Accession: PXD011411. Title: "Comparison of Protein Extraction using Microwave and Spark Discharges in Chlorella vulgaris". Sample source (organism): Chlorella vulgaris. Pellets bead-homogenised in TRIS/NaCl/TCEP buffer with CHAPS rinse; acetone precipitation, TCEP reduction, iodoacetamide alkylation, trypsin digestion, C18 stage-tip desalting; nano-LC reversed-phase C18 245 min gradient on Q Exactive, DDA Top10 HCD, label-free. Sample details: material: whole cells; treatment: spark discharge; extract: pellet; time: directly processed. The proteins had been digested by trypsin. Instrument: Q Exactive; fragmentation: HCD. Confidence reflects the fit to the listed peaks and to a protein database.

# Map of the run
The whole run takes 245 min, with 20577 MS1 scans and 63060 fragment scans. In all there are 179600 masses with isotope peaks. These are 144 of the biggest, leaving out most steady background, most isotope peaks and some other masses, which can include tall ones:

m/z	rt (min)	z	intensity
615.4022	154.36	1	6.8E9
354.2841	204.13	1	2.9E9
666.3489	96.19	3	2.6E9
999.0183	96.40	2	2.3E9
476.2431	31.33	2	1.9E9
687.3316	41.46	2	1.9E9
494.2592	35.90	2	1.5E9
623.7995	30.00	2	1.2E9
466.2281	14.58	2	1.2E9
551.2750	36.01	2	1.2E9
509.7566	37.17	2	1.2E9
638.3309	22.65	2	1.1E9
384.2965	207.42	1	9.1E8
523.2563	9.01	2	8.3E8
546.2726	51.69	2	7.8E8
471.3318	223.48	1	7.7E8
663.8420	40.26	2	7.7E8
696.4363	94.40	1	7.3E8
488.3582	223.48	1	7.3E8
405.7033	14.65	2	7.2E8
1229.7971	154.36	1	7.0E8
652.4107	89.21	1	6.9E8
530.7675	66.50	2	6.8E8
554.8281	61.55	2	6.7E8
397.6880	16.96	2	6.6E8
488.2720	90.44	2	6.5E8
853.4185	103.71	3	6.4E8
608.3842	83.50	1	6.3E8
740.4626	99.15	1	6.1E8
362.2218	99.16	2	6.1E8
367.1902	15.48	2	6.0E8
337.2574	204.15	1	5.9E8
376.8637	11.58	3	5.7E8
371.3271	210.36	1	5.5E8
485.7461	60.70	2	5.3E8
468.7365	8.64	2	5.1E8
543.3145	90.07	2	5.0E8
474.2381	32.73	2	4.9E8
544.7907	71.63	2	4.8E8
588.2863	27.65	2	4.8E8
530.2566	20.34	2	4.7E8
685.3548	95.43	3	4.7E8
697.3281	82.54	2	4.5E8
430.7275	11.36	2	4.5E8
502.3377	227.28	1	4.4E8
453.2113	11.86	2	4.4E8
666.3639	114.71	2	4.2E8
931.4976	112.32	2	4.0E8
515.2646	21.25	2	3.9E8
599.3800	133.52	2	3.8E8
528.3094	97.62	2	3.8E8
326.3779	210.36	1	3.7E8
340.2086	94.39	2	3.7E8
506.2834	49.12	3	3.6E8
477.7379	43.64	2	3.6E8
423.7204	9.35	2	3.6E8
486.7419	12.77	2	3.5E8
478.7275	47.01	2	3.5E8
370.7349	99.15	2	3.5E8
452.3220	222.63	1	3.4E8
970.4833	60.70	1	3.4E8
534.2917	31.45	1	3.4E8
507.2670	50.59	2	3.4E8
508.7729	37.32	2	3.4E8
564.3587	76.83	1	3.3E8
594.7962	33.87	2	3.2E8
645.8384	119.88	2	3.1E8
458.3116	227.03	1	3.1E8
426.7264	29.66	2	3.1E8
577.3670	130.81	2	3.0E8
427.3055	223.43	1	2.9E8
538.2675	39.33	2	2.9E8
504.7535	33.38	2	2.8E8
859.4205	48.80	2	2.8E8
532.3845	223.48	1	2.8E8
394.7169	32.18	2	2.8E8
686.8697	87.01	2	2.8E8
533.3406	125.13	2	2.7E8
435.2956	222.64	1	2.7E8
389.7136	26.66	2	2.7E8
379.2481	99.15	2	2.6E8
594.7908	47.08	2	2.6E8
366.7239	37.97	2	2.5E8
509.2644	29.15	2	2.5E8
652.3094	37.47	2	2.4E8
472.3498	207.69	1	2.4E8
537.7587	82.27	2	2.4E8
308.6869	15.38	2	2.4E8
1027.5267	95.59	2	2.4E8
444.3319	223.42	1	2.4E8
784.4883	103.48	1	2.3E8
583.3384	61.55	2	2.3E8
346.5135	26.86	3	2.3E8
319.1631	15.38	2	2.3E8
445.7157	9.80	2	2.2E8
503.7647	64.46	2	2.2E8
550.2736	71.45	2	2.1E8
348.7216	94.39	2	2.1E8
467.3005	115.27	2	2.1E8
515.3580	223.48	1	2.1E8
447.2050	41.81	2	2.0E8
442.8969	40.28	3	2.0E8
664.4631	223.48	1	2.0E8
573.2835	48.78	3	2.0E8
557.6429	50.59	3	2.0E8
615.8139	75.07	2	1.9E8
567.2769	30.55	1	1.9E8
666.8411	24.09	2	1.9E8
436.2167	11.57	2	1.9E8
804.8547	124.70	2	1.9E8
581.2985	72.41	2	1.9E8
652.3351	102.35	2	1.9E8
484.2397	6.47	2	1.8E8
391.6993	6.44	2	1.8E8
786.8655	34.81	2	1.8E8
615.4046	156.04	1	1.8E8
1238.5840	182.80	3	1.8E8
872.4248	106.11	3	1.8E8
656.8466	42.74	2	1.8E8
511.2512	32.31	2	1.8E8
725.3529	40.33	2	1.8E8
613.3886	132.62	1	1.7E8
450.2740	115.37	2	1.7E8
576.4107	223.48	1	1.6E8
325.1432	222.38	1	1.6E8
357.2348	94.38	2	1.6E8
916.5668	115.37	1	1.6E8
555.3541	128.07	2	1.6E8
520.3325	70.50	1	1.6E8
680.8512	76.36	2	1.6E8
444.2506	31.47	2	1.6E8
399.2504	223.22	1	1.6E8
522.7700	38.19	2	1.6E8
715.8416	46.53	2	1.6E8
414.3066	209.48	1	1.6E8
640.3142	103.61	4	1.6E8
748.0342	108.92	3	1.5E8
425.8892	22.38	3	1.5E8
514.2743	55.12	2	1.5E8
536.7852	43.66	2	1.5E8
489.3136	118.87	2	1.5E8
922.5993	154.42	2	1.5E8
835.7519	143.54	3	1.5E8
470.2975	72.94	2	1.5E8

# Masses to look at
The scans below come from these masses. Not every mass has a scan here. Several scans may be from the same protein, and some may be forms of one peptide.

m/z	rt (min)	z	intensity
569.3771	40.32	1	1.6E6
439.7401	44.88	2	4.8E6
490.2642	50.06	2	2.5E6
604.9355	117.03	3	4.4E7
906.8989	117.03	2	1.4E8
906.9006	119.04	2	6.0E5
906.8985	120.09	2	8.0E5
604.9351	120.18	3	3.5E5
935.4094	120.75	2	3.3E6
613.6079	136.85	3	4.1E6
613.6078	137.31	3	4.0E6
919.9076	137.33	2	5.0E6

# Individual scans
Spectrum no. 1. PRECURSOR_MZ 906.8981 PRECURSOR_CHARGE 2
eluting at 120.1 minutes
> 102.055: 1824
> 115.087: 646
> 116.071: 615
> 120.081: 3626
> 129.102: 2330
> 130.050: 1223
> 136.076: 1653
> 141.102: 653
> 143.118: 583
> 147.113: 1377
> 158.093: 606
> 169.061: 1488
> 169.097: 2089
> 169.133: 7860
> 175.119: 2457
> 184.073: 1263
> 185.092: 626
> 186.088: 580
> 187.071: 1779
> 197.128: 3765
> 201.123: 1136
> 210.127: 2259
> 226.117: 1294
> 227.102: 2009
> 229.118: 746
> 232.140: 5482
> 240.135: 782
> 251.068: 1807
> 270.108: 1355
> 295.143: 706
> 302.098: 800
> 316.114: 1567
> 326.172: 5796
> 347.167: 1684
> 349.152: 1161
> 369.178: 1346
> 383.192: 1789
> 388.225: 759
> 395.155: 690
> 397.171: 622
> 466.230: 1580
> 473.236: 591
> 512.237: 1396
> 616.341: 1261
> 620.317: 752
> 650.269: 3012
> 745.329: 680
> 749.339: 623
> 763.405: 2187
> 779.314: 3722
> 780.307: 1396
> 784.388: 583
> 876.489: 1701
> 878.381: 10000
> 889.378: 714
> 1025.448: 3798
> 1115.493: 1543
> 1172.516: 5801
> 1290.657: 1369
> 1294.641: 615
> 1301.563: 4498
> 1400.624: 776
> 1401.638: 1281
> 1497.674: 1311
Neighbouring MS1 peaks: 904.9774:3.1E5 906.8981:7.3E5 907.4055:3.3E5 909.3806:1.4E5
Suggested sequence: EGEPVEFFVETSDDGR
Assignment confidence: confident, 99%
Alternatives: none found
Fragment ions:
> 102.055: 1824 a1
> 115.087: 646 unassigned
> 116.071: 615 unassigned
> 120.081: 3626 imm F
> 129.102: 2330 unassigned
> 130.050: 1223 unassigned
> 136.076: 1653 unassigned
> 141.102: 653 unassigned
> 143.118: 583 unassigned
> 147.113: 1377 unassigned
> 158.093: 606 y1-NH3
> 169.061: 1488 b2-H2O
> 169.097: 2089 unassigned
> 169.133: 7860 int PV-CO
> 175.119: 2457 y1
> 184.073: 1263 unassigned
> 185.092: 626 unassigned
> 186.088: 580 unassigned
> 187.071: 1779 b2
> 197.128: 3765 int PV
> 201.123: 1136 int VE-CO
> 210.127: 2259 unassigned
> 226.117: 1294 unassigned
> 227.102: 2009 int EP
> 229.118: 746 int VE
> 232.140: 5482 y2
> 240.135: 782 unassigned
> 251.068: 1807 unassigned
> 270.108: 1355 unassigned
> 295.143: 706 int FF
> 302.098: 800 unassigned
> 316.114: 1567 b3
> 326.172: 5796 int EPV
> 347.167: 1684 y3
> 349.152: 1161 unassigned
> 369.178: 1346 unassigned
> 383.192: 1789 int GEPV
> 388.225: 759 unassigned
> 395.155: 690 b4-H2O
> 397.171: 622 unassigned
> 466.230: 1580 unassigned
> 473.236: 591 int PVEF
> 512.237: 1396 b5
> 616.341: 1261 unassigned
> 620.317: 752 unassigned
> 650.269: 3012 y6
> 745.329: 680 unassigned
> 749.339: 623 y13++
> 763.405: 2187 unassigned
> 779.314: 3722 y7
> 780.307: 1396 unassigned
> 784.388: 583 unassigned
> 876.489: 1701 unassigned
> 878.381: 10000 y8
> 889.378: 714 unassigned
> 1025.448: 3798 y9
> 1115.493: 1543 unassigned
> 1172.516: 5801 y10
> 1290.657: 1369 unassigned
> 1294.641: 615 unassigned
> 1301.563: 4498 y11
> 1400.624: 776 y12
> 1401.638: 1281 y12 13C
> 1497.674: 1311 y13

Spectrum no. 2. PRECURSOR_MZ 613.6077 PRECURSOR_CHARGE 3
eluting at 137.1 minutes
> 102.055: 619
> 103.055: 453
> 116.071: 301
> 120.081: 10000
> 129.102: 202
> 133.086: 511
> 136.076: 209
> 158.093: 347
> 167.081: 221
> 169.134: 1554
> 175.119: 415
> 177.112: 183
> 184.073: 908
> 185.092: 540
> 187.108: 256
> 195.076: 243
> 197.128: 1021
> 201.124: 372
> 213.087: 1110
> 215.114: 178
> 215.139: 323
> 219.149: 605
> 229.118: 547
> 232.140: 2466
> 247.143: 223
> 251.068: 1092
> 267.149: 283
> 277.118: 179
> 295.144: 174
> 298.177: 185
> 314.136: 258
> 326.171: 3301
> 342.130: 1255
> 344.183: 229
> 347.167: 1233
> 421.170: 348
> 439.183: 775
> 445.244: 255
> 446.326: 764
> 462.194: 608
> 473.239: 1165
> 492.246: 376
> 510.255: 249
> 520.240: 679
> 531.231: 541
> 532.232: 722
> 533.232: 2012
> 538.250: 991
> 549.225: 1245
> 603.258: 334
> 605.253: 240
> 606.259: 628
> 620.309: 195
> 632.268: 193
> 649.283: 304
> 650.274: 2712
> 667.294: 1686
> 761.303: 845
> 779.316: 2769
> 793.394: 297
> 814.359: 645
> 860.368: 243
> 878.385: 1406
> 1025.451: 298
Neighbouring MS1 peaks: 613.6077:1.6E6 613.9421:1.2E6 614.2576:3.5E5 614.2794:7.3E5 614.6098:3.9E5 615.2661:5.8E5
Compared with scan 1, the neutral mass is about 26.02 Da heavier. Shared peaks include scan 1's y1, y2, y3, y6, y7, y8 and y9. Shifted by that mass: that scan's b2 to 213.087, b3 to 342.130, b5 to 538.250.
Suggested sequence: [Delta:H(2)C(2)]-EGEPVEFFVETSDDGR
Assignment confidence: probable, 90%
Alternatives: none found
Fragment ions:
> 102.055: 619 imm E
> 103.055: 453 unassigned
> 116.071: 301 unassigned
> 120.081: 10000 imm F
> 129.102: 202 unassigned
> 133.086: 511 unassigned
> 136.076: 209 unassigned
> 158.093: 347 y1-NH3
> 167.081: 221 unassigned
> 169.134: 1554 int PV-CO
> 175.119: 415 y1
> 177.112: 183 unassigned
> 184.073: 908 unassigned
> 185.092: 540 a2
> 187.108: 256 unassigned
> 195.076: 243 b2-H2O
> 197.128: 1021 int PV
> 201.124: 372 int VE-CO
> 213.087: 1110 b2
> 215.114: 178 y2-NH3
> 215.139: 323 unassigned
> 219.149: 605 int FV-CO
> 229.118: 547 int VE
> 232.140: 2466 y2
> 247.143: 223 int FV
> 251.068: 1092 unassigned
> 267.149: 283 int FF-CO
> 277.118: 179 int EF
> 295.144: 174 int FF
> 298.177: 185 unassigned
> 314.136: 258 a3
> 326.171: 3301 int EPV
> 342.130: 1255 b3
> 344.183: 229 unassigned
> 347.167: 1233 y3
> 421.170: 348 b4-H2O
> 439.183: 775 b4
> 445.244: 255 unassigned
> 446.326: 764 unassigned
> 462.194: 608 y4
> 473.239: 1165 int PVEF
> 492.246: 376 unassigned
> 510.255: 249 a5
> 520.240: 679 b5-H2O
> 531.231: 541 unassigned
> 532.232: 722 unassigned
> 533.232: 2012 unassigned
> 538.250: 991 b5
> 549.225: 1245 y5
> 603.258: 334 unassigned
> 605.253: 240 unassigned
> 606.259: 628 unassigned
> 620.309: 195 int PVEFF
> 632.268: 193 y6-H2O
> 649.283: 304 b6-H2O
> 650.274: 2712 y6
> 667.294: 1686 b6
> 761.303: 845 y7-H2O
> 779.316: 2769 y7
> 793.394: 297 unassigned
> 814.359: 645 b7
> 860.368: 243 y8-H2O
> 878.385: 1406 y8
> 1025.451: 298 y9

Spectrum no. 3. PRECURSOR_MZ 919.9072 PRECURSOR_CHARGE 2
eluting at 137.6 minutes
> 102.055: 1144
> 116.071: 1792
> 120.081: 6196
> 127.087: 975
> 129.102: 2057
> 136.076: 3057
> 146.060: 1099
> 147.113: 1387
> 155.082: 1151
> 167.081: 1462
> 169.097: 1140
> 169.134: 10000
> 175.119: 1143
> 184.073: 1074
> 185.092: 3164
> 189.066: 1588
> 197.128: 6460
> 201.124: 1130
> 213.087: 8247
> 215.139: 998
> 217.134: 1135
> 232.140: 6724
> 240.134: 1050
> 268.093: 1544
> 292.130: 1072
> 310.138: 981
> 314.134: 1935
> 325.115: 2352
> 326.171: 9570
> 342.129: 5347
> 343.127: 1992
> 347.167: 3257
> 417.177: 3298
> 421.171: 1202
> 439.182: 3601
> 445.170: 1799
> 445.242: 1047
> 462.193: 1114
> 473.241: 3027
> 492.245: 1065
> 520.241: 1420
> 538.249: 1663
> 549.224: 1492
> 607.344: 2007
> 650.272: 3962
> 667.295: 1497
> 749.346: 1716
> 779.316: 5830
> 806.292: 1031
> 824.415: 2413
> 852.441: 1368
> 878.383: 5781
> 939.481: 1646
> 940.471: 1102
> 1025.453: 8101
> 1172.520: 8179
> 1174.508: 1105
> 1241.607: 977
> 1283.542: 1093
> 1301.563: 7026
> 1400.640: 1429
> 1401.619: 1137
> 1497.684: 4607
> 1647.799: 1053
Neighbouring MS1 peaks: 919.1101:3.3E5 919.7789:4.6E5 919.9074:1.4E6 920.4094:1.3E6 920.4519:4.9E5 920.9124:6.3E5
Same neutral mass as scan 2, at another charge and at about the same time. Shared peaks include that scan's y2, y3, y4, y5, y6, y7, y8 and y9.
Suggested sequence: [Delta:H(2)C(2)]-EGEPVEFFVETSDDGR
Assignment confidence: probable, 90%
Alternatives: none found
Fragment ions:
> 102.055: 1144 imm E
> 116.071: 1792 unassigned
> 120.081: 6196 imm F
> 127.087: 975 unassigned
> 129.102: 2057 unassigned
> 136.076: 3057 unassigned
> 146.060: 1099 unassigned
> 147.113: 1387 unassigned
> 155.082: 1151 unassigned
> 167.081: 1462 unassigned
> 169.097: 1140 unassigned
> 169.134: 10000 int PV-CO
> 175.119: 1143 y1
> 184.073: 1074 unassigned
> 185.092: 3164 a2
> 189.066: 1588 unassigned
> 197.128: 6460 int PV
> 201.124: 1130 unassigned
> 213.087: 8247 b2
> 215.139: 998 unassigned
> 217.134: 1135 unassigned
> 232.140: 6724 y2
> 240.134: 1050 unassigned
> 268.093: 1544 unassigned
> 292.130: 1072 unassigned
> 310.138: 981 unassigned
> 314.134: 1935 a3
> 325.115: 2352 unassigned
> 326.171: 9570 int EPV
> 342.129: 5347 b3
> 343.127: 1992 unassigned
> 347.167: 3257 y3
> 417.177: 3298 unassigned
> 421.171: 1202 b4-H2O
> 439.182: 3601 b4
> 445.170: 1799 y4-NH3
> 445.242: 1047 unassigned
> 462.193: 1114 y4
> 473.241: 3027 int PVEF
> 492.245: 1065 unassigned
> 520.241: 1420 b5-H2O
> 538.249: 1663 b5
> 549.224: 1492 y5
> 607.344: 2007 unassigned
> 650.272: 3962 y6
> 667.295: 1497 b6
> 749.346: 1716 y13++
> 779.316: 5830 y7
> 806.292: 1031 unassigned
> 824.415: 2413 unassigned
> 852.441: 1368 unassigned
> 878.383: 5781 y8
> 939.481: 1646 unassigned
> 940.471: 1102 unassigned
> 1025.453: 8101 y9
> 1172.520: 8179 y10
> 1174.508: 1105 unassigned
> 1241.607: 977 unassigned
> 1283.542: 1093 y11-H2O
> 1301.563: 7026 y11
> 1400.640: 1429 y12
> 1401.619: 1137 unassigned
> 1497.684: 4607 y13
> 1647.799: 1053 unassigned

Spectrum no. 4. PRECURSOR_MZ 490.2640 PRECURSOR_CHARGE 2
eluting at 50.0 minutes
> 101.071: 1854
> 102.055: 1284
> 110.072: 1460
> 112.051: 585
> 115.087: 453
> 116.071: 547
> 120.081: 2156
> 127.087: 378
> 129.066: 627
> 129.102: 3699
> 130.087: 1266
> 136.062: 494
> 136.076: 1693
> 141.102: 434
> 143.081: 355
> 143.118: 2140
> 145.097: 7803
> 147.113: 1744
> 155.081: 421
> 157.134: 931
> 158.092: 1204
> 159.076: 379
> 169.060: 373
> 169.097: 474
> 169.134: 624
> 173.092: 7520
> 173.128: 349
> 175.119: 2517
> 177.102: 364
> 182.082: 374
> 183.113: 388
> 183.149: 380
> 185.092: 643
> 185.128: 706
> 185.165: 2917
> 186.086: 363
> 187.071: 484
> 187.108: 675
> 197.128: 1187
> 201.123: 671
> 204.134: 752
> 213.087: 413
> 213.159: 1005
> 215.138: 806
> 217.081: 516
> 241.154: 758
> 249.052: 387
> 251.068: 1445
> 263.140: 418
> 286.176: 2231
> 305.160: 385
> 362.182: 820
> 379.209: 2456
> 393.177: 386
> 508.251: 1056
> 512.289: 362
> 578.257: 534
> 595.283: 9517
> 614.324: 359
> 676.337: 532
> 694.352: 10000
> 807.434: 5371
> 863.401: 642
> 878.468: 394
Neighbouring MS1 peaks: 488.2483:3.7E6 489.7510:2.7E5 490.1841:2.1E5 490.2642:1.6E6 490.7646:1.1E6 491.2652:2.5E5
Suggested sequence: TAIVSEGFR
Assignment confidence: confident, 99%
Alternatives: none found
Fragment ions:
> 101.071: 1854 unassigned
> 102.055: 1284 imm E
> 110.072: 1460 unassigned
> 112.051: 585 unassigned
> 115.087: 453 unassigned
> 116.071: 547 unassigned
> 120.081: 2156 imm F
> 127.087: 378 unassigned
> 129.066: 627 unassigned
> 129.102: 3699 unassigned
> 130.087: 1266 unassigned
> 136.062: 494 unassigned
> 136.076: 1693 unassigned
> 141.102: 434 unassigned
> 143.081: 355 unassigned
> 143.118: 2140 unassigned
> 145.097: 7803 a2
> 147.113: 1744 unassigned
> 155.081: 421 b2-H2O
> 157.134: 931 int AI-CO
> 158.092: 1204 y1-NH3
> 159.076: 379 int EG-CO
> 169.060: 373 int EG-H2O
> 169.097: 474 int VS-H2O
> 169.134: 624 unassigned
> 173.092: 7520 b2
> 173.128: 349 unassigned
> 175.119: 2517 y1
> 177.102: 364 unassigned
> 182.082: 374 unassigned
> 183.113: 388 unassigned
> 183.149: 380 unassigned
> 185.092: 643 unassigned
> 185.128: 706 int AI
> 185.165: 2917 int IV-CO
> 186.086: 363 unassigned
> 187.071: 484 int EG
> 187.108: 675 int VS
> 197.128: 1187 unassigned
> 201.123: 671 unassigned
> 204.134: 752 unassigned
> 213.087: 413 unassigned
> 213.159: 1005 int IV
> 215.138: 806 unassigned
> 217.081: 516 int SE
> 241.154: 758 unassigned
> 249.052: 387 unassigned
> 251.068: 1445 unassigned
> 263.140: 418 unassigned
> 286.176: 2231 b3
> 305.160: 385 y2-NH3
> 362.182: 820 y3-NH3
> 379.209: 2456 y3
> 393.177: 386 unassigned
> 508.251: 1056 y4
> 512.289: 362 unassigned
> 578.257: 534 y5-NH3
> 595.283: 9517 y5
> 614.324: 359 unassigned
> 676.337: 532 y6-H2O
> 694.352: 10000 y6
> 807.434: 5371 y7
> 863.401: 642 unassigned
> 878.468: 394 y8

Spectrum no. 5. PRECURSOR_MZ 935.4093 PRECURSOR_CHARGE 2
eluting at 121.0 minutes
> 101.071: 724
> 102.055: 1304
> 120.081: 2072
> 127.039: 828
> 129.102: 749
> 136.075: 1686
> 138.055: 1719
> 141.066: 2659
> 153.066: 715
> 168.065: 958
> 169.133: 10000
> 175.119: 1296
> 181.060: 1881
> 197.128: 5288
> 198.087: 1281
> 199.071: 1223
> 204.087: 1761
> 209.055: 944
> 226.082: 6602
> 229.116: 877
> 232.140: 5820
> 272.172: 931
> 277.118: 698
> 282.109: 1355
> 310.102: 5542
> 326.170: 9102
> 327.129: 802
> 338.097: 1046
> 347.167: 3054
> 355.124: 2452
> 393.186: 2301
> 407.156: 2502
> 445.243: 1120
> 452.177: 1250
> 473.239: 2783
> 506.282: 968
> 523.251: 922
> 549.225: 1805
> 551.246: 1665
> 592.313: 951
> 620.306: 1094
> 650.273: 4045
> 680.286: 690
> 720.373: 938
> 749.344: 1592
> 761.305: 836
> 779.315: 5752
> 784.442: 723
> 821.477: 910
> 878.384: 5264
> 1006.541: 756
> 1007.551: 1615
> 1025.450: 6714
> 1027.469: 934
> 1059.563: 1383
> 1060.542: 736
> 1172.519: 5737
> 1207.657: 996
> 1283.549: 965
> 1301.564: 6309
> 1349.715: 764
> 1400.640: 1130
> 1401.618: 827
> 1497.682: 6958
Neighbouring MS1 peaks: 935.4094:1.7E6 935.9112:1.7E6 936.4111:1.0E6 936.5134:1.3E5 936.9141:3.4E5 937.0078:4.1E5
Suggested sequence: E[Carbamidomethyl]GEPVEFFVETSDDGR
Assignment confidence: possible, 45%
Alternatives: [Carbamidomethyl]-EGEPVEFFVETSDDGR (unlikely, 10%); none of these (possible, 45%)
Too few site-determining ions to place the modification firmly.
Fragment ions under the best match:
> 101.071: 724 unassigned
> 102.055: 1304 imm E
> 120.081: 2072 imm F
> 127.039: 828 unassigned
> 129.102: 749 unassigned
> 136.075: 1686 unassigned
> 138.055: 1719 unassigned
> 141.066: 2659 unassigned
> 153.066: 715 unassigned
> 168.065: 958 unassigned
> 169.133: 10000 int PV-CO
> 175.119: 1296 y1
> 181.060: 1881 unassigned
> 197.128: 5288 int PV
> 198.087: 1281 unassigned
> 199.071: 1223 unassigned
> 204.087: 1761 unassigned
> 209.055: 944 unassigned
> 226.082: 6602 b2-H2O
> 229.116: 877 int VE
> 232.140: 5820 y2
> 272.172: 931 unassigned
> 277.118: 698 int EF
> 282.109: 1355 unassigned
> 310.102: 5542 unassigned
> 326.170: 9102 int EPV
> 327.129: 802 unassigned
> 338.097: 1046 unassigned
> 347.167: 3054 y3
> 355.124: 2452 b3-H2O
> 393.186: 2301 unassigned
> 407.156: 2502 unassigned
> 445.243: 1120 unassigned
> 452.177: 1250 b4-H2O
> 473.239: 2783 int PVEF
> 506.282: 968 unassigned
> 523.251: 922 int VEFF
> 549.225: 1805 y5
> 551.246: 1665 b5-H2O
> 592.313: 951 unassigned
> 620.306: 1094 int PVEFF
> 650.273: 4045 y6
> 680.286: 690 b6-H2O
> 720.373: 938 unassigned
> 749.344: 1592 y13++
> 761.305: 836 y7-H2O
> 779.315: 5752 y7
> 784.442: 723 unassigned
> 821.477: 910 unassigned
> 878.384: 5264 y8
> 1006.541: 756 unassigned
> 1007.551: 1615 unassigned
> 1025.450: 6714 y9
> 1027.469: 934 unassigned
> 1059.563: 1383 unassigned
> 1060.542: 736 unassigned
> 1172.519: 5737 y10
> 1207.657: 996 unassigned
> 1283.549: 965 y11-H2O
> 1301.564: 6309 y11
> 1349.715: 764 unassigned
> 1400.640: 1130 y12
> 1401.618: 827 unassigned
> 1497.682: 6958 y13

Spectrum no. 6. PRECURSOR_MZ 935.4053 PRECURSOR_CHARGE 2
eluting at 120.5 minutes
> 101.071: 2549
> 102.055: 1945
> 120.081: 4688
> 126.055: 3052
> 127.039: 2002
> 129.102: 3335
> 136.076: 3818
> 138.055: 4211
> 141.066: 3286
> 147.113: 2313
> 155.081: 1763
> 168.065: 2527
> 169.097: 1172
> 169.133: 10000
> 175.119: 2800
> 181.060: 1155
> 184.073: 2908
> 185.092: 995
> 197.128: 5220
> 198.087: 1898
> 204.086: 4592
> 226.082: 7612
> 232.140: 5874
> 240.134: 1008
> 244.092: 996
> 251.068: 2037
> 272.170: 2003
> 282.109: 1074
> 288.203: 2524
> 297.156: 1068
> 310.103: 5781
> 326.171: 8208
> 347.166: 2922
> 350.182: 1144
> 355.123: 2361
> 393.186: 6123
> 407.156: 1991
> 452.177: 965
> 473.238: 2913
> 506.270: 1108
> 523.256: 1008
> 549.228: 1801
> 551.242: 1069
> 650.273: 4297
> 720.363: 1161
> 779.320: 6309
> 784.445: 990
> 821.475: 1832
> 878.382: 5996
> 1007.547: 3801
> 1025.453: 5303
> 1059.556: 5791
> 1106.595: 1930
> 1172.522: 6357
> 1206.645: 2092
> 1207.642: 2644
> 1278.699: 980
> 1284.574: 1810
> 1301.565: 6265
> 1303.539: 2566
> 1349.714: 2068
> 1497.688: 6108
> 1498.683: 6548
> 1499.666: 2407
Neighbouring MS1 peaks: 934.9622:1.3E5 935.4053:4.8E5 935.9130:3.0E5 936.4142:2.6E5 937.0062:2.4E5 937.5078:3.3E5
Suggested sequence: E[Carbamidomethyl]GEPVEFFVETSDDGR
Assignment confidence: possible, 40%
Alternatives: [Carbamidomethyl]-EGEPVEFFVETSDDGR (unlikely, 20%); none of these (possible, 40%)
Too few site-determining ions to place the modification firmly.
Fragment ions under the best match:
> 101.071: 2549 unassigned
> 102.055: 1945 imm E
> 120.081: 4688 imm F
> 126.055: 3052 unassigned
> 127.039: 2002 unassigned
> 129.102: 3335 unassigned
> 136.076: 3818 unassigned
> 138.055: 4211 unassigned
> 141.066: 3286 unassigned
> 147.113: 2313 unassigned
> 155.081: 1763 unassigned
> 168.065: 2527 unassigned
> 169.097: 1172 unassigned
> 169.133: 10000 unassigned
> 175.119: 2800 y1
> 181.060: 1155 unassigned
> 184.073: 2908 unassigned
> 185.092: 995 unassigned
> 197.128: 5220 unassigned
> 198.087: 1898 unassigned
> 204.086: 4592 unassigned
> 226.082: 7612 b2-H2O
> 232.140: 5874 y2
> 240.134: 1008 unassigned
> 244.092: 996 b2
> 251.068: 2037 unassigned
> 272.170: 2003 unassigned
> 282.109: 1074 unassigned
> 288.203: 2524 unassigned
> 297.156: 1068 unassigned
> 310.103: 5781 unassigned
> 326.171: 8208 int EPV
> 347.166: 2922 y3
> 350.182: 1144 unassigned
> 355.123: 2361 b3-H2O
> 393.186: 6123 unassigned
> 407.156: 1991 unassigned
> 452.177: 965 b4-H2O
> 473.238: 2913 int PVEF
> 506.270: 1108 unassigned
> 523.256: 1008 int VEFF
> 549.228: 1801 y5
> 551.242: 1069 b5-H2O
> 650.273: 4297 y6
> 720.363: 1161 unassigned
> 779.320: 6309 y7
> 784.445: 990 unassigned
> 821.475: 1832 unassigned
> 878.382: 5996 y8
> 1007.547: 3801 unassigned
> 1025.453: 5303 y9
> 1059.556: 5791 unassigned
> 1106.595: 1930 unassigned
> 1172.522: 6357 y10
> 1206.645: 2092 unassigned
> 1207.642: 2644 unassigned
> 1278.699: 980 unassigned
> 1284.574: 1810 unassigned
> 1301.565: 6265 y11
> 1303.539: 2566 unassigned
> 1349.714: 2068 unassigned
> 1497.688: 6108 y13
> 1498.683: 6548 y13 13C
> 1499.666: 2407 unassigned

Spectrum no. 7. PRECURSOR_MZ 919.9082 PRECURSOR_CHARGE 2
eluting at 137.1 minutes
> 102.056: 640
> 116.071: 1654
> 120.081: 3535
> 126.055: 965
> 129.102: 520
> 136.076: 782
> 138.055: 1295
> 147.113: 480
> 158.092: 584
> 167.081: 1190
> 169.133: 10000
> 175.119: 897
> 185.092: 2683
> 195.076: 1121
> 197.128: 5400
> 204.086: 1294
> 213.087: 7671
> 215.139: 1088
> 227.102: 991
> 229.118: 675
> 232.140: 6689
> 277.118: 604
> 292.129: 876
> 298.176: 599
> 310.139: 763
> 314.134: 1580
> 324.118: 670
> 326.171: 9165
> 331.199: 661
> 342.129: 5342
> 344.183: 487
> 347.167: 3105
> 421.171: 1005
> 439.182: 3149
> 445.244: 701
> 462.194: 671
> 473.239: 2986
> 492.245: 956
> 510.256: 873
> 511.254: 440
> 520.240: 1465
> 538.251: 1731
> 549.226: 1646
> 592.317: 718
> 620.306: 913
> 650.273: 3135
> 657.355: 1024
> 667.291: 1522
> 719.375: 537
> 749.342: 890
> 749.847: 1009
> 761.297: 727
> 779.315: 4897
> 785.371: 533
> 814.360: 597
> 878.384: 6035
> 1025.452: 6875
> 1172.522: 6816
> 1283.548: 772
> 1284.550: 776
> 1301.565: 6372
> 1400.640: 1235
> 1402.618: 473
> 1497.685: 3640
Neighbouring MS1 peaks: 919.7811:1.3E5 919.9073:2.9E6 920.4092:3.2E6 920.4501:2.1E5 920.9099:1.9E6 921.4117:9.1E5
Same neutral mass as scan 2, at another charge and at about the same time. Recurring here: scan 2's y2, y3, y4, y5, y6, y7, y8 and y9.
Suggested sequence: [Delta:H(2)C(2)]-EGEPVEFFVETSDDGR
Assignment confidence: probable, 85%
Alternatives: none of these (unlikely, 15%)
Fragment ions:
> 102.056: 640 imm E
> 116.071: 1654 unassigned
> 120.081: 3535 imm F
> 126.055: 965 unassigned
> 129.102: 520 unassigned
> 136.076: 782 unassigned
> 138.055: 1295 unassigned
> 147.113: 480 unassigned
> 158.092: 584 y1-NH3
> 167.081: 1190 unassigned
> 169.133: 10000 int PV-CO
> 175.119: 897 y1
> 185.092: 2683 a2
> 195.076: 1121 b2-H2O
> 197.128: 5400 int PV
> 204.086: 1294 unassigned
> 213.087: 7671 b2
> 215.139: 1088 unassigned
> 227.102: 991 int EP
> 229.118: 675 int VE
> 232.140: 6689 y2
> 277.118: 604 int EF
> 292.129: 876 unassigned
> 298.176: 599 unassigned
> 310.139: 763 unassigned
> 314.134: 1580 a3
> 324.118: 670 b3-H2O
> 326.171: 9165 int EPV
> 331.199: 661 unassigned
> 342.129: 5342 b3
> 344.183: 487 unassigned
> 347.167: 3105 y3
> 421.171: 1005 b4-H2O
> 439.182: 3149 b4
> 445.244: 701 unassigned
> 462.194: 671 y4
> 473.239: 2986 int PVEF
> 492.245: 956 unassigned
> 510.256: 873 a5
> 511.254: 440 unassigned
> 520.240: 1465 b5-H2O
> 538.251: 1731 b5
> 549.226: 1646 y5
> 592.317: 718 unassigned
> 620.306: 913 int PVEFF
> 650.273: 3135 y6
> 657.355: 1024 unassigned
> 667.291: 1522 b6
> 719.375: 537 int PVEFFV
> 749.342: 890 y13++
> 749.847: 1009 y13++ 13C
> 761.297: 727 unassigned
> 779.315: 4897 y7
> 785.371: 533 unassigned
> 814.360: 597 b7
> 878.384: 6035 y8
> 1025.452: 6875 y9
> 1172.522: 6816 y10
> 1283.548: 772 y11-H2O
> 1284.550: 776 y11-H2O 13C
> 1301.565: 6372 y11
> 1400.640: 1235 y12
> 1402.618: 473 unassigned
> 1497.685: 3640 y13

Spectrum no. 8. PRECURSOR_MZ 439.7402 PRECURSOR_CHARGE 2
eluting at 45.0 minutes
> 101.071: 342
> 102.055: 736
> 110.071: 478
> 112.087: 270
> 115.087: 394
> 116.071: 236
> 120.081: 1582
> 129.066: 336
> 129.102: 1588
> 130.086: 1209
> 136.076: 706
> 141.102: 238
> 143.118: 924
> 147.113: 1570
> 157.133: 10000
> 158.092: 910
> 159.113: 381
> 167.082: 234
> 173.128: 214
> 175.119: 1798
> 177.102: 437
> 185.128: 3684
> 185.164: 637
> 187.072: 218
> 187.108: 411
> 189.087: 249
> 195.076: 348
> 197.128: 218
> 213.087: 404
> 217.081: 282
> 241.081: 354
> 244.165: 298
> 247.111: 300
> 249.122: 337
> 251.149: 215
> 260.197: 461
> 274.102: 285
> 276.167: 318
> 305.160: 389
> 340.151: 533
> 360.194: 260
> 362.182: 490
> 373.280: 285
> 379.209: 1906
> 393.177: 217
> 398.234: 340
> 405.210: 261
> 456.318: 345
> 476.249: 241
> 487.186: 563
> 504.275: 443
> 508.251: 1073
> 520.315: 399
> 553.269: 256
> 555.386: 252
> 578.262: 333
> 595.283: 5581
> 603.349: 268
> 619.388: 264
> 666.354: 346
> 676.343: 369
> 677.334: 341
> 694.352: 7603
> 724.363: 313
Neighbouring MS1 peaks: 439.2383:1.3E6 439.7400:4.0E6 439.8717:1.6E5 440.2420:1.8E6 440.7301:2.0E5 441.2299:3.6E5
Relative to scan 4, the neutral mass is about 101.05 Da lighter. Shared peaks include scan 4's y1, y3, y4, y5 and y6. Shifted by that mass: that scan's b3 to 185.128 (b2 here).
Suggested sequence: AIVSEGFR
Assignment confidence: confident, 99%
Alternatives: none found
Fragment ions:
> 101.071: 342 unassigned
> 102.055: 736 imm E
> 110.071: 478 unassigned
> 112.087: 270 imm R-NH3
> 115.087: 394 unassigned
> 116.071: 236 unassigned
> 120.081: 1582 imm F
> 129.066: 336 unassigned
> 129.102: 1588 unassigned
> 130.086: 1209 unassigned
> 136.076: 706 unassigned
> 141.102: 238 unassigned
> 143.118: 924 unassigned
> 147.113: 1570 unassigned
> 157.133: 10000 a2
> 158.092: 910 y1-NH3
> 159.113: 381 int VS-CO
> 167.082: 234 unassigned
> 173.128: 214 unassigned
> 175.119: 1798 y1
> 177.102: 437 unassigned
> 185.128: 3684 b2
> 185.164: 637 unassigned
> 187.072: 218 int EG
> 187.108: 411 int VS
> 189.087: 249 int SE-CO
> 195.076: 348 unassigned
> 197.128: 218 unassigned
> 213.087: 404 unassigned
> 217.081: 282 int SE
> 241.081: 354 unassigned
> 244.165: 298 unassigned
> 247.111: 300 unassigned
> 249.122: 337 unassigned
> 251.149: 215 unassigned
> 260.197: 461 unassigned
> 274.102: 285 int SEG
> 276.167: 318 unassigned
> 305.160: 389 y2-NH3
> 340.151: 533 unassigned
> 360.194: 260 unassigned
> 362.182: 490 y3-NH3
> 373.280: 285 unassigned
> 379.209: 1906 y3
> 393.177: 217 unassigned
> 398.234: 340 unassigned
> 405.210: 261 unassigned
> 456.318: 345 unassigned
> 476.249: 241 unassigned
> 487.186: 563 unassigned
> 504.275: 443 unassigned
> 508.251: 1073 y4
> 520.315: 399 unassigned
> 553.269: 256 unassigned
> 555.386: 252 unassigned
> 578.262: 333 y5-NH3
> 595.283: 5581 y5
> 603.349: 268 unassigned
> 619.388: 264 unassigned
> 666.354: 346 unassigned
> 676.343: 369 y6-H2O
> 677.334: 341 unassigned
> 694.352: 7603 y6
> 724.363: 313 unassigned

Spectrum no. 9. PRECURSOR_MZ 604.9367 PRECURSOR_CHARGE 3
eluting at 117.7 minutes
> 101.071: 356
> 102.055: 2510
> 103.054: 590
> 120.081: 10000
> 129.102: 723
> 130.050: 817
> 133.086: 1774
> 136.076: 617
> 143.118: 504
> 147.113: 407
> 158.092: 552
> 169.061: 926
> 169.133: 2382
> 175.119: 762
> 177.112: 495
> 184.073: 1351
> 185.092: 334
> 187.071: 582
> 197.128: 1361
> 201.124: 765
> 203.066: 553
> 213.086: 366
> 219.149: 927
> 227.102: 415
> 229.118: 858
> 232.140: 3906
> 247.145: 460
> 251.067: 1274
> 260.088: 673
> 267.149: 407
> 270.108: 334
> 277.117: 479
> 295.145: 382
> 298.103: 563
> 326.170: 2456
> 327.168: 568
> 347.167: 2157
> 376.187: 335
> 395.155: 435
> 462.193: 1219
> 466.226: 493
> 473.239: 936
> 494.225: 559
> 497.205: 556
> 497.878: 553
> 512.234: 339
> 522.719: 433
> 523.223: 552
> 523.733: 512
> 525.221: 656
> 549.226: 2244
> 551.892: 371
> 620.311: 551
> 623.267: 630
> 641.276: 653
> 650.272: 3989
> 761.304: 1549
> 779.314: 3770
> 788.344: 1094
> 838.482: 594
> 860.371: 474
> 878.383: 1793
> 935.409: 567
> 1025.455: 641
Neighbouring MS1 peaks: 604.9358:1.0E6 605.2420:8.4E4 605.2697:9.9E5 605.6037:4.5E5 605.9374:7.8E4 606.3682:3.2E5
Same neutral mass as scan 1, at another charge, but 2 min earlier. Recurring here: that scan's b5, y1, y2, y3, y6, y7, y8 and y9.
Suggested sequence: EGEPVEFFVETSDDGR
Assignment confidence: confident, 99%
Alternatives: none found
Fragment ions:
> 101.071: 356 unassigned
> 102.055: 2510 a1
> 103.054: 590 unassigned
> 120.081: 10000 imm F
> 129.102: 723 unassigned
> 130.050: 817 unassigned
> 133.086: 1774 unassigned
> 136.076: 617 unassigned
> 143.118: 504 unassigned
> 147.113: 407 unassigned
> 158.092: 552 y1-NH3
> 169.061: 926 b2-H2O
> 169.133: 2382 int PV-CO
> 175.119: 762 y1
> 177.112: 495 unassigned
> 184.073: 1351 unassigned
> 185.092: 334 unassigned
> 187.071: 582 b2
> 197.128: 1361 int PV
> 201.124: 765 int VE-CO
> 203.066: 553 int SD
> 213.086: 366 unassigned
> 219.149: 927 int FV-CO
> 227.102: 415 int EP
> 229.118: 858 int VE
> 232.140: 3906 y2
> 247.145: 460 int FV
> 251.067: 1274 unassigned
> 260.088: 673 unassigned
> 267.149: 407 int FF-CO
> 270.108: 334 unassigned
> 277.117: 479 int EF
> 295.145: 382 int FF
> 298.103: 563 b3-H2O
> 326.170: 2456 int EPV
> 327.168: 568 unassigned
> 347.167: 2157 y3
> 376.187: 335 int VEF
> 395.155: 435 b4-H2O
> 462.193: 1219 y4
> 466.226: 493 unassigned
> 473.239: 936 int PVEF
> 494.225: 559 b5-H2O
> 497.205: 556 unassigned
> 497.878: 553 unassigned
> 512.234: 339 b5
> 522.719: 433 unassigned
> 523.223: 552 unassigned
> 523.733: 512 unassigned
> 525.221: 656 unassigned
> 549.226: 2244 y5
> 551.892: 371 unassigned
> 620.311: 551 int PVEFF
> 623.267: 630 b6-H2O
> 641.276: 653 b6
> 650.272: 3989 y6
> 761.304: 1549 y7-H2O
> 779.314: 3770 y7
> 788.344: 1094 b7
> 838.482: 594 unassigned
> 860.371: 474 y8-H2O
> 878.383: 1793 y8
> 935.409: 567 b8
> 1025.455: 641 y9

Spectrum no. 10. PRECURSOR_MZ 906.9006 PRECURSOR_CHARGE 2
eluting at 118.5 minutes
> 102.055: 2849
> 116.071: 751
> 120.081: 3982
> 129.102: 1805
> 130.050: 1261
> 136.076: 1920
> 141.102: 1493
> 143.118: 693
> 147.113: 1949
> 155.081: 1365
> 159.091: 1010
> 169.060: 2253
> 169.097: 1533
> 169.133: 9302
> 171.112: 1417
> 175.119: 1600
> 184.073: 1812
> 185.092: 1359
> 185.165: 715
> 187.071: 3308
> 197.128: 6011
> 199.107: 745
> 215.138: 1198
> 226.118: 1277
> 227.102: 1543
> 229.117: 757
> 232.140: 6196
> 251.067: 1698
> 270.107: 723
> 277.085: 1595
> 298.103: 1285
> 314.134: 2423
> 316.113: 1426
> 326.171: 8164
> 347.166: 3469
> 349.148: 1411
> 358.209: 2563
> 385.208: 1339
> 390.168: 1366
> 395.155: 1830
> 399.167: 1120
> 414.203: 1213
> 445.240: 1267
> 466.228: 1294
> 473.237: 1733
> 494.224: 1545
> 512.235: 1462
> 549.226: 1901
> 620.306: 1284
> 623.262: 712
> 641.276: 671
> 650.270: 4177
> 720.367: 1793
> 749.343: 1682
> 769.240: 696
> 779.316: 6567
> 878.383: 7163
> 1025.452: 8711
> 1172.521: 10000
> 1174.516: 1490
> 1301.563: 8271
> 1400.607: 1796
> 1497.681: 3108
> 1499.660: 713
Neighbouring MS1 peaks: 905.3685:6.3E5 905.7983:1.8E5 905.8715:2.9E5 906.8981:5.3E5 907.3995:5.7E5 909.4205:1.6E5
The same neutral mass as scan 9, at another charge. The peaks in common include scan 9's y1, y2, y3, y5, y6, y7, y8 and y9.
Suggested sequence: EGEPVEFFVETSDDGR
Assignment confidence: confident, 99%
Alternatives: none found
Fragment ions:
> 102.055: 2849 a1
> 116.071: 751 unassigned
> 120.081: 3982 imm F
> 129.102: 1805 unassigned
> 130.050: 1261 unassigned
> 136.076: 1920 unassigned
> 141.102: 1493 unassigned
> 143.118: 693 unassigned
> 147.113: 1949 unassigned
> 155.081: 1365 unassigned
> 159.091: 1010 unassigned
> 169.060: 2253 b2-H2O
> 169.097: 1533 unassigned
> 169.133: 9302 int PV-CO
> 171.112: 1417 unassigned
> 175.119: 1600 y1
> 184.073: 1812 unassigned
> 185.092: 1359 unassigned
> 185.165: 715 unassigned
> 187.071: 3308 b2
> 197.128: 6011 int PV
> 199.107: 745 int EP-CO
> 215.138: 1198 unassigned
> 226.118: 1277 unassigned
> 227.102: 1543 int EP
> 229.117: 757 int VE
> 232.140: 6196 y2
> 251.067: 1698 unassigned
> 270.107: 723 unassigned
> 277.085: 1595 unassigned
> 298.103: 1285 b3-H2O
> 314.134: 2423 unassigned
> 316.113: 1426 b3
> 326.171: 8164 int EPV
> 347.166: 3469 y3
> 349.148: 1411 unassigned
> 358.209: 2563 unassigned
> 385.208: 1339 unassigned
> 390.168: 1366 unassigned
> 395.155: 1830 b4-H2O
> 399.167: 1120 unassigned
> 414.203: 1213 unassigned
> 445.240: 1267 unassigned
> 466.228: 1294 unassigned
> 473.237: 1733 int PVEF
> 494.224: 1545 b5-H2O
> 512.235: 1462 b5
> 549.226: 1901 y5
> 620.306: 1284 int PVEFF
> 623.262: 712 b6-H2O
> 641.276: 671 b6
> 650.270: 4177 y6
> 720.367: 1793 unassigned
> 749.343: 1682 y13++
> 769.240: 696 unassigned
> 779.316: 6567 y7
> 878.383: 7163 y8
> 1025.452: 8711 y9
> 1172.521: 10000 y10
> 1174.516: 1490 unassigned
> 1301.563: 8271 y11
> 1400.607: 1796 unassigned
> 1497.681: 3108 y13
> 1499.660: 713 unassigned

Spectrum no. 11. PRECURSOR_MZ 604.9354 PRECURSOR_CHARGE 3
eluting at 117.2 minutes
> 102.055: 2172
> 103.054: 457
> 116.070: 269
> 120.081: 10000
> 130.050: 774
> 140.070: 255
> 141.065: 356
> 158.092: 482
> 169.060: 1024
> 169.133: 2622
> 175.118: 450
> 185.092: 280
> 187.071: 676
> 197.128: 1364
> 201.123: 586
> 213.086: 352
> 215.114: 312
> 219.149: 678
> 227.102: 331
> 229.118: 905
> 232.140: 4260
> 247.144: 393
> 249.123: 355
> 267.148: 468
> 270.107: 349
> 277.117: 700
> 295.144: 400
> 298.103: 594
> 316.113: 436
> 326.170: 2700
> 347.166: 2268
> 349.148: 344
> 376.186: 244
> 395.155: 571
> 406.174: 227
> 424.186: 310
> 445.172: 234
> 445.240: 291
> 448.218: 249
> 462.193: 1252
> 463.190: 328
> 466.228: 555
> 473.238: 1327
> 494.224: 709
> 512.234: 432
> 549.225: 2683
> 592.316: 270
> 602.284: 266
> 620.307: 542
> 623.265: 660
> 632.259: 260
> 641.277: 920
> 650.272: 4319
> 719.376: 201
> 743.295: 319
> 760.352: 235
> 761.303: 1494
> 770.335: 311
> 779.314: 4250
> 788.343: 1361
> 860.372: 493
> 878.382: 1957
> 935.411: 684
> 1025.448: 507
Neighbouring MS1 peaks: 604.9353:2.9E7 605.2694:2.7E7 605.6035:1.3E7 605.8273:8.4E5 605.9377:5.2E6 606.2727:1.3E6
The same neutral mass as scan 10, at another charge. The peaks in common include scan 10's y1, y2, y3, y5, y6, y7, y8 and y9.
Suggested sequence: EGEPVEFFVETSDDGR
Assignment confidence: confident, 99%
Alternatives: none found
Fragment ions:
> 102.055: 2172 a1
> 103.054: 457 unassigned
> 116.070: 269 unassigned
> 120.081: 10000 imm F
> 130.050: 774 unassigned
> 140.070: 255 unassigned
> 141.065: 356 unassigned
> 158.092: 482 y1-NH3
> 169.060: 1024 b2-H2O
> 169.133: 2622 int PV-CO
> 175.118: 450 y1
> 185.092: 280 unassigned
> 187.071: 676 b2
> 197.128: 1364 int PV
> 201.123: 586 int VE-CO
> 213.086: 352 unassigned
> 215.114: 312 y2-NH3
> 219.149: 678 int FV-CO
> 227.102: 331 int EP
> 229.118: 905 int VE
> 232.140: 4260 y2
> 247.144: 393 int FV
> 249.123: 355 int EF-CO
> 267.148: 468 int FF-CO
> 270.107: 349 unassigned
> 277.117: 700 int EF
> 295.144: 400 int FF
> 298.103: 594 b3-H2O
> 316.113: 436 b3
> 326.170: 2700 int EPV
> 347.166: 2268 y3
> 349.148: 344 unassigned
> 376.186: 244 int VEF
> 395.155: 571 b4-H2O
> 406.174: 227 int EFF-H2O
> 424.186: 310 int EFF
> 445.172: 234 unassigned
> 445.240: 291 unassigned
> 448.218: 249 unassigned
> 462.193: 1252 y4
> 463.190: 328 unassigned
> 466.228: 555 unassigned
> 473.238: 1327 int PVEF
> 494.224: 709 b5-H2O
> 512.234: 432 b5
> 549.225: 2683 y5
> 592.316: 270 unassigned
> 602.284: 266 unassigned
> 620.307: 542 int PVEFF
> 623.265: 660 b6-H2O
> 632.259: 260 y6-H2O
> 641.277: 920 b6
> 650.272: 4319 y6
> 719.376: 201 int PVEFFV
> 743.295: 319 unassigned
> 760.352: 235 a7
> 761.303: 1494 y7-H2O
> 770.335: 311 b7-H2O
> 779.314: 4250 y7
> 788.343: 1361 b7
> 860.372: 493 y8-H2O
> 878.382: 1957 y8
> 935.411: 684 b8
> 1025.448: 507 y9

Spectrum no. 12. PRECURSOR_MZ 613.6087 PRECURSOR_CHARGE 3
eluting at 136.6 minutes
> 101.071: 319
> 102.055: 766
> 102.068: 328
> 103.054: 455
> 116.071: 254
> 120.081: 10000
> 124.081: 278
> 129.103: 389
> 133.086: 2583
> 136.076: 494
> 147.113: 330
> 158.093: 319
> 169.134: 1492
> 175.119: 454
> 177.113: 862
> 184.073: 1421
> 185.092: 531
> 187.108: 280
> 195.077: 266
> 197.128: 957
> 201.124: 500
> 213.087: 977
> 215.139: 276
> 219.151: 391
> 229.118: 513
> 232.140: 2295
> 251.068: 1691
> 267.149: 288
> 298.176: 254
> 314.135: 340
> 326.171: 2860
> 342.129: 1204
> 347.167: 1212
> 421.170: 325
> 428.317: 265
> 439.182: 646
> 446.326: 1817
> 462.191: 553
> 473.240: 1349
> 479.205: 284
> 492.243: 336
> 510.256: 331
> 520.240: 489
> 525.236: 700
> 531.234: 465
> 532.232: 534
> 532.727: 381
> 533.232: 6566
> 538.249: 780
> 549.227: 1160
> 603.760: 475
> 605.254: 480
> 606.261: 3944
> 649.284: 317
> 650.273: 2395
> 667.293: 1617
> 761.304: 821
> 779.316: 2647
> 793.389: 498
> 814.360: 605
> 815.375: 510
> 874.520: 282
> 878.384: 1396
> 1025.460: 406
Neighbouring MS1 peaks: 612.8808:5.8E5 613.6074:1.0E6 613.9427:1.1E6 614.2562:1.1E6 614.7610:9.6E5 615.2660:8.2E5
The same neutral mass as scan 7, at another charge and at about the same time. Shared peaks include scan 7's y2, y3, y4, y5, y6, y7, y8 and y9.
Suggested sequence: [Delta:H(2)C(2)]-EGEPVEFFVETSDDGR
Assignment confidence: probable, 90%
Alternatives: none found
Fragment ions:
> 101.071: 319 unassigned
> 102.055: 766 imm E
> 102.068: 328 unassigned
> 103.054: 455 unassigned
> 116.071: 254 unassigned
> 120.081: 10000 imm F
> 124.081: 278 unassigned
> 129.103: 389 unassigned
> 133.086: 2583 unassigned
> 136.076: 494 unassigned
> 147.113: 330 unassigned
> 158.093: 319 y1-NH3
> 169.134: 1492 int PV-CO
> 175.119: 454 y1
> 177.113: 862 unassigned
> 184.073: 1421 unassigned
> 185.092: 531 a2
> 187.108: 280 unassigned
> 195.077: 266 b2-H2O
> 197.128: 957 int PV
> 201.124: 500 int VE-CO
> 213.087: 977 b2
> 215.139: 276 unassigned
> 219.151: 391 unassigned
> 229.118: 513 int VE
> 232.140: 2295 y2
> 251.068: 1691 unassigned
> 267.149: 288 unassigned
> 298.176: 254 unassigned
> 314.135: 340 a3
> 326.171: 2860 int EPV
> 342.129: 1204 b3
> 347.167: 1212 y3
> 421.170: 325 b4-H2O
> 428.317: 265 unassigned
> 439.182: 646 b4
> 446.326: 1817 unassigned
> 462.191: 553 y4
> 473.240: 1349 int PVEF
> 479.205: 284 unassigned
> 492.243: 336 unassigned
> 510.256: 331 a5
> 520.240: 489 b5-H2O
> 525.236: 700 unassigned
> 531.234: 465 unassigned
> 532.232: 534 unassigned
> 532.727: 381 unassigned
> 533.232: 6566 unassigned
> 538.249: 780 b5
> 549.227: 1160 y5
> 603.760: 475 unassigned
> 605.254: 480 unassigned
> 606.261: 3944 unassigned
> 649.284: 317 b6-H2O
> 650.273: 2395 y6
> 667.293: 1617 b6
> 761.304: 821 y7-H2O
> 779.316: 2647 y7
> 793.389: 498 unassigned
> 814.360: 605 b7
> 815.375: 510 unassigned
> 874.520: 282 unassigned
> 878.384: 1396 y8
> 1025.460: 406 y9

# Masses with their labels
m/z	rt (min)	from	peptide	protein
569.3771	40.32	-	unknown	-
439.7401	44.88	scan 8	AIVSEGFR	CSD domain-containing protein (A0A9D4TXJ4)
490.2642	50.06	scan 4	TAIVSEGFR	CSD domain-containing protein (A0A9D4TXJ4)
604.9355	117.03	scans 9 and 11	EGEPVEFFVETSDDGR	CSD domain-containing protein (A0A9D4TXJ4)
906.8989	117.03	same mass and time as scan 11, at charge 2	EGEPVEFFVETSDDGR	CSD domain-containing protein (A0A9D4TXJ4)
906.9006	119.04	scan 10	EGEPVEFFVETSDDGR	CSD domain-containing protein (A0A9D4TXJ4)
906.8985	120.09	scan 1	EGEPVEFFVETSDDGR	CSD domain-containing protein (A0A9D4TXJ4)
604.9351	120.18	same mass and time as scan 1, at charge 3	EGEPVEFFVETSDDGR	CSD domain-containing protein (A0A9D4TXJ4)
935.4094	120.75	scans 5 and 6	E[Carbamidomethyl]GEPVEFFVETSDDGR (only a guess)	CSD domain-containing protein (A0A9D4TXJ4), if the peptide is right
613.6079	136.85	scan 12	[Delta:H(2)C(2)]-EGEPVEFFVETSDDGR	CSD domain-containing protein (A0A9D4TXJ4)
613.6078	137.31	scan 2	[Delta:H(2)C(2)]-EGEPVEFFVETSDDGR	CSD domain-containing protein (A0A9D4TXJ4)
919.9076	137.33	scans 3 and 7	[Delta:H(2)C(2)]-EGEPVEFFVETSDDGR	CSD domain-containing protein (A0A9D4TXJ4)

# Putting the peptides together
- Scans 1, 2, 3, 4, 7, 8, 9, 10, 11 and 12: 3 peptides of CSD domain-containing protein (D9Q98_000111, A0A9D4TXJ4). These scans cover residues 35-43 and 47-62 of its 150 residues. Scans 5 and 6 may belong here too.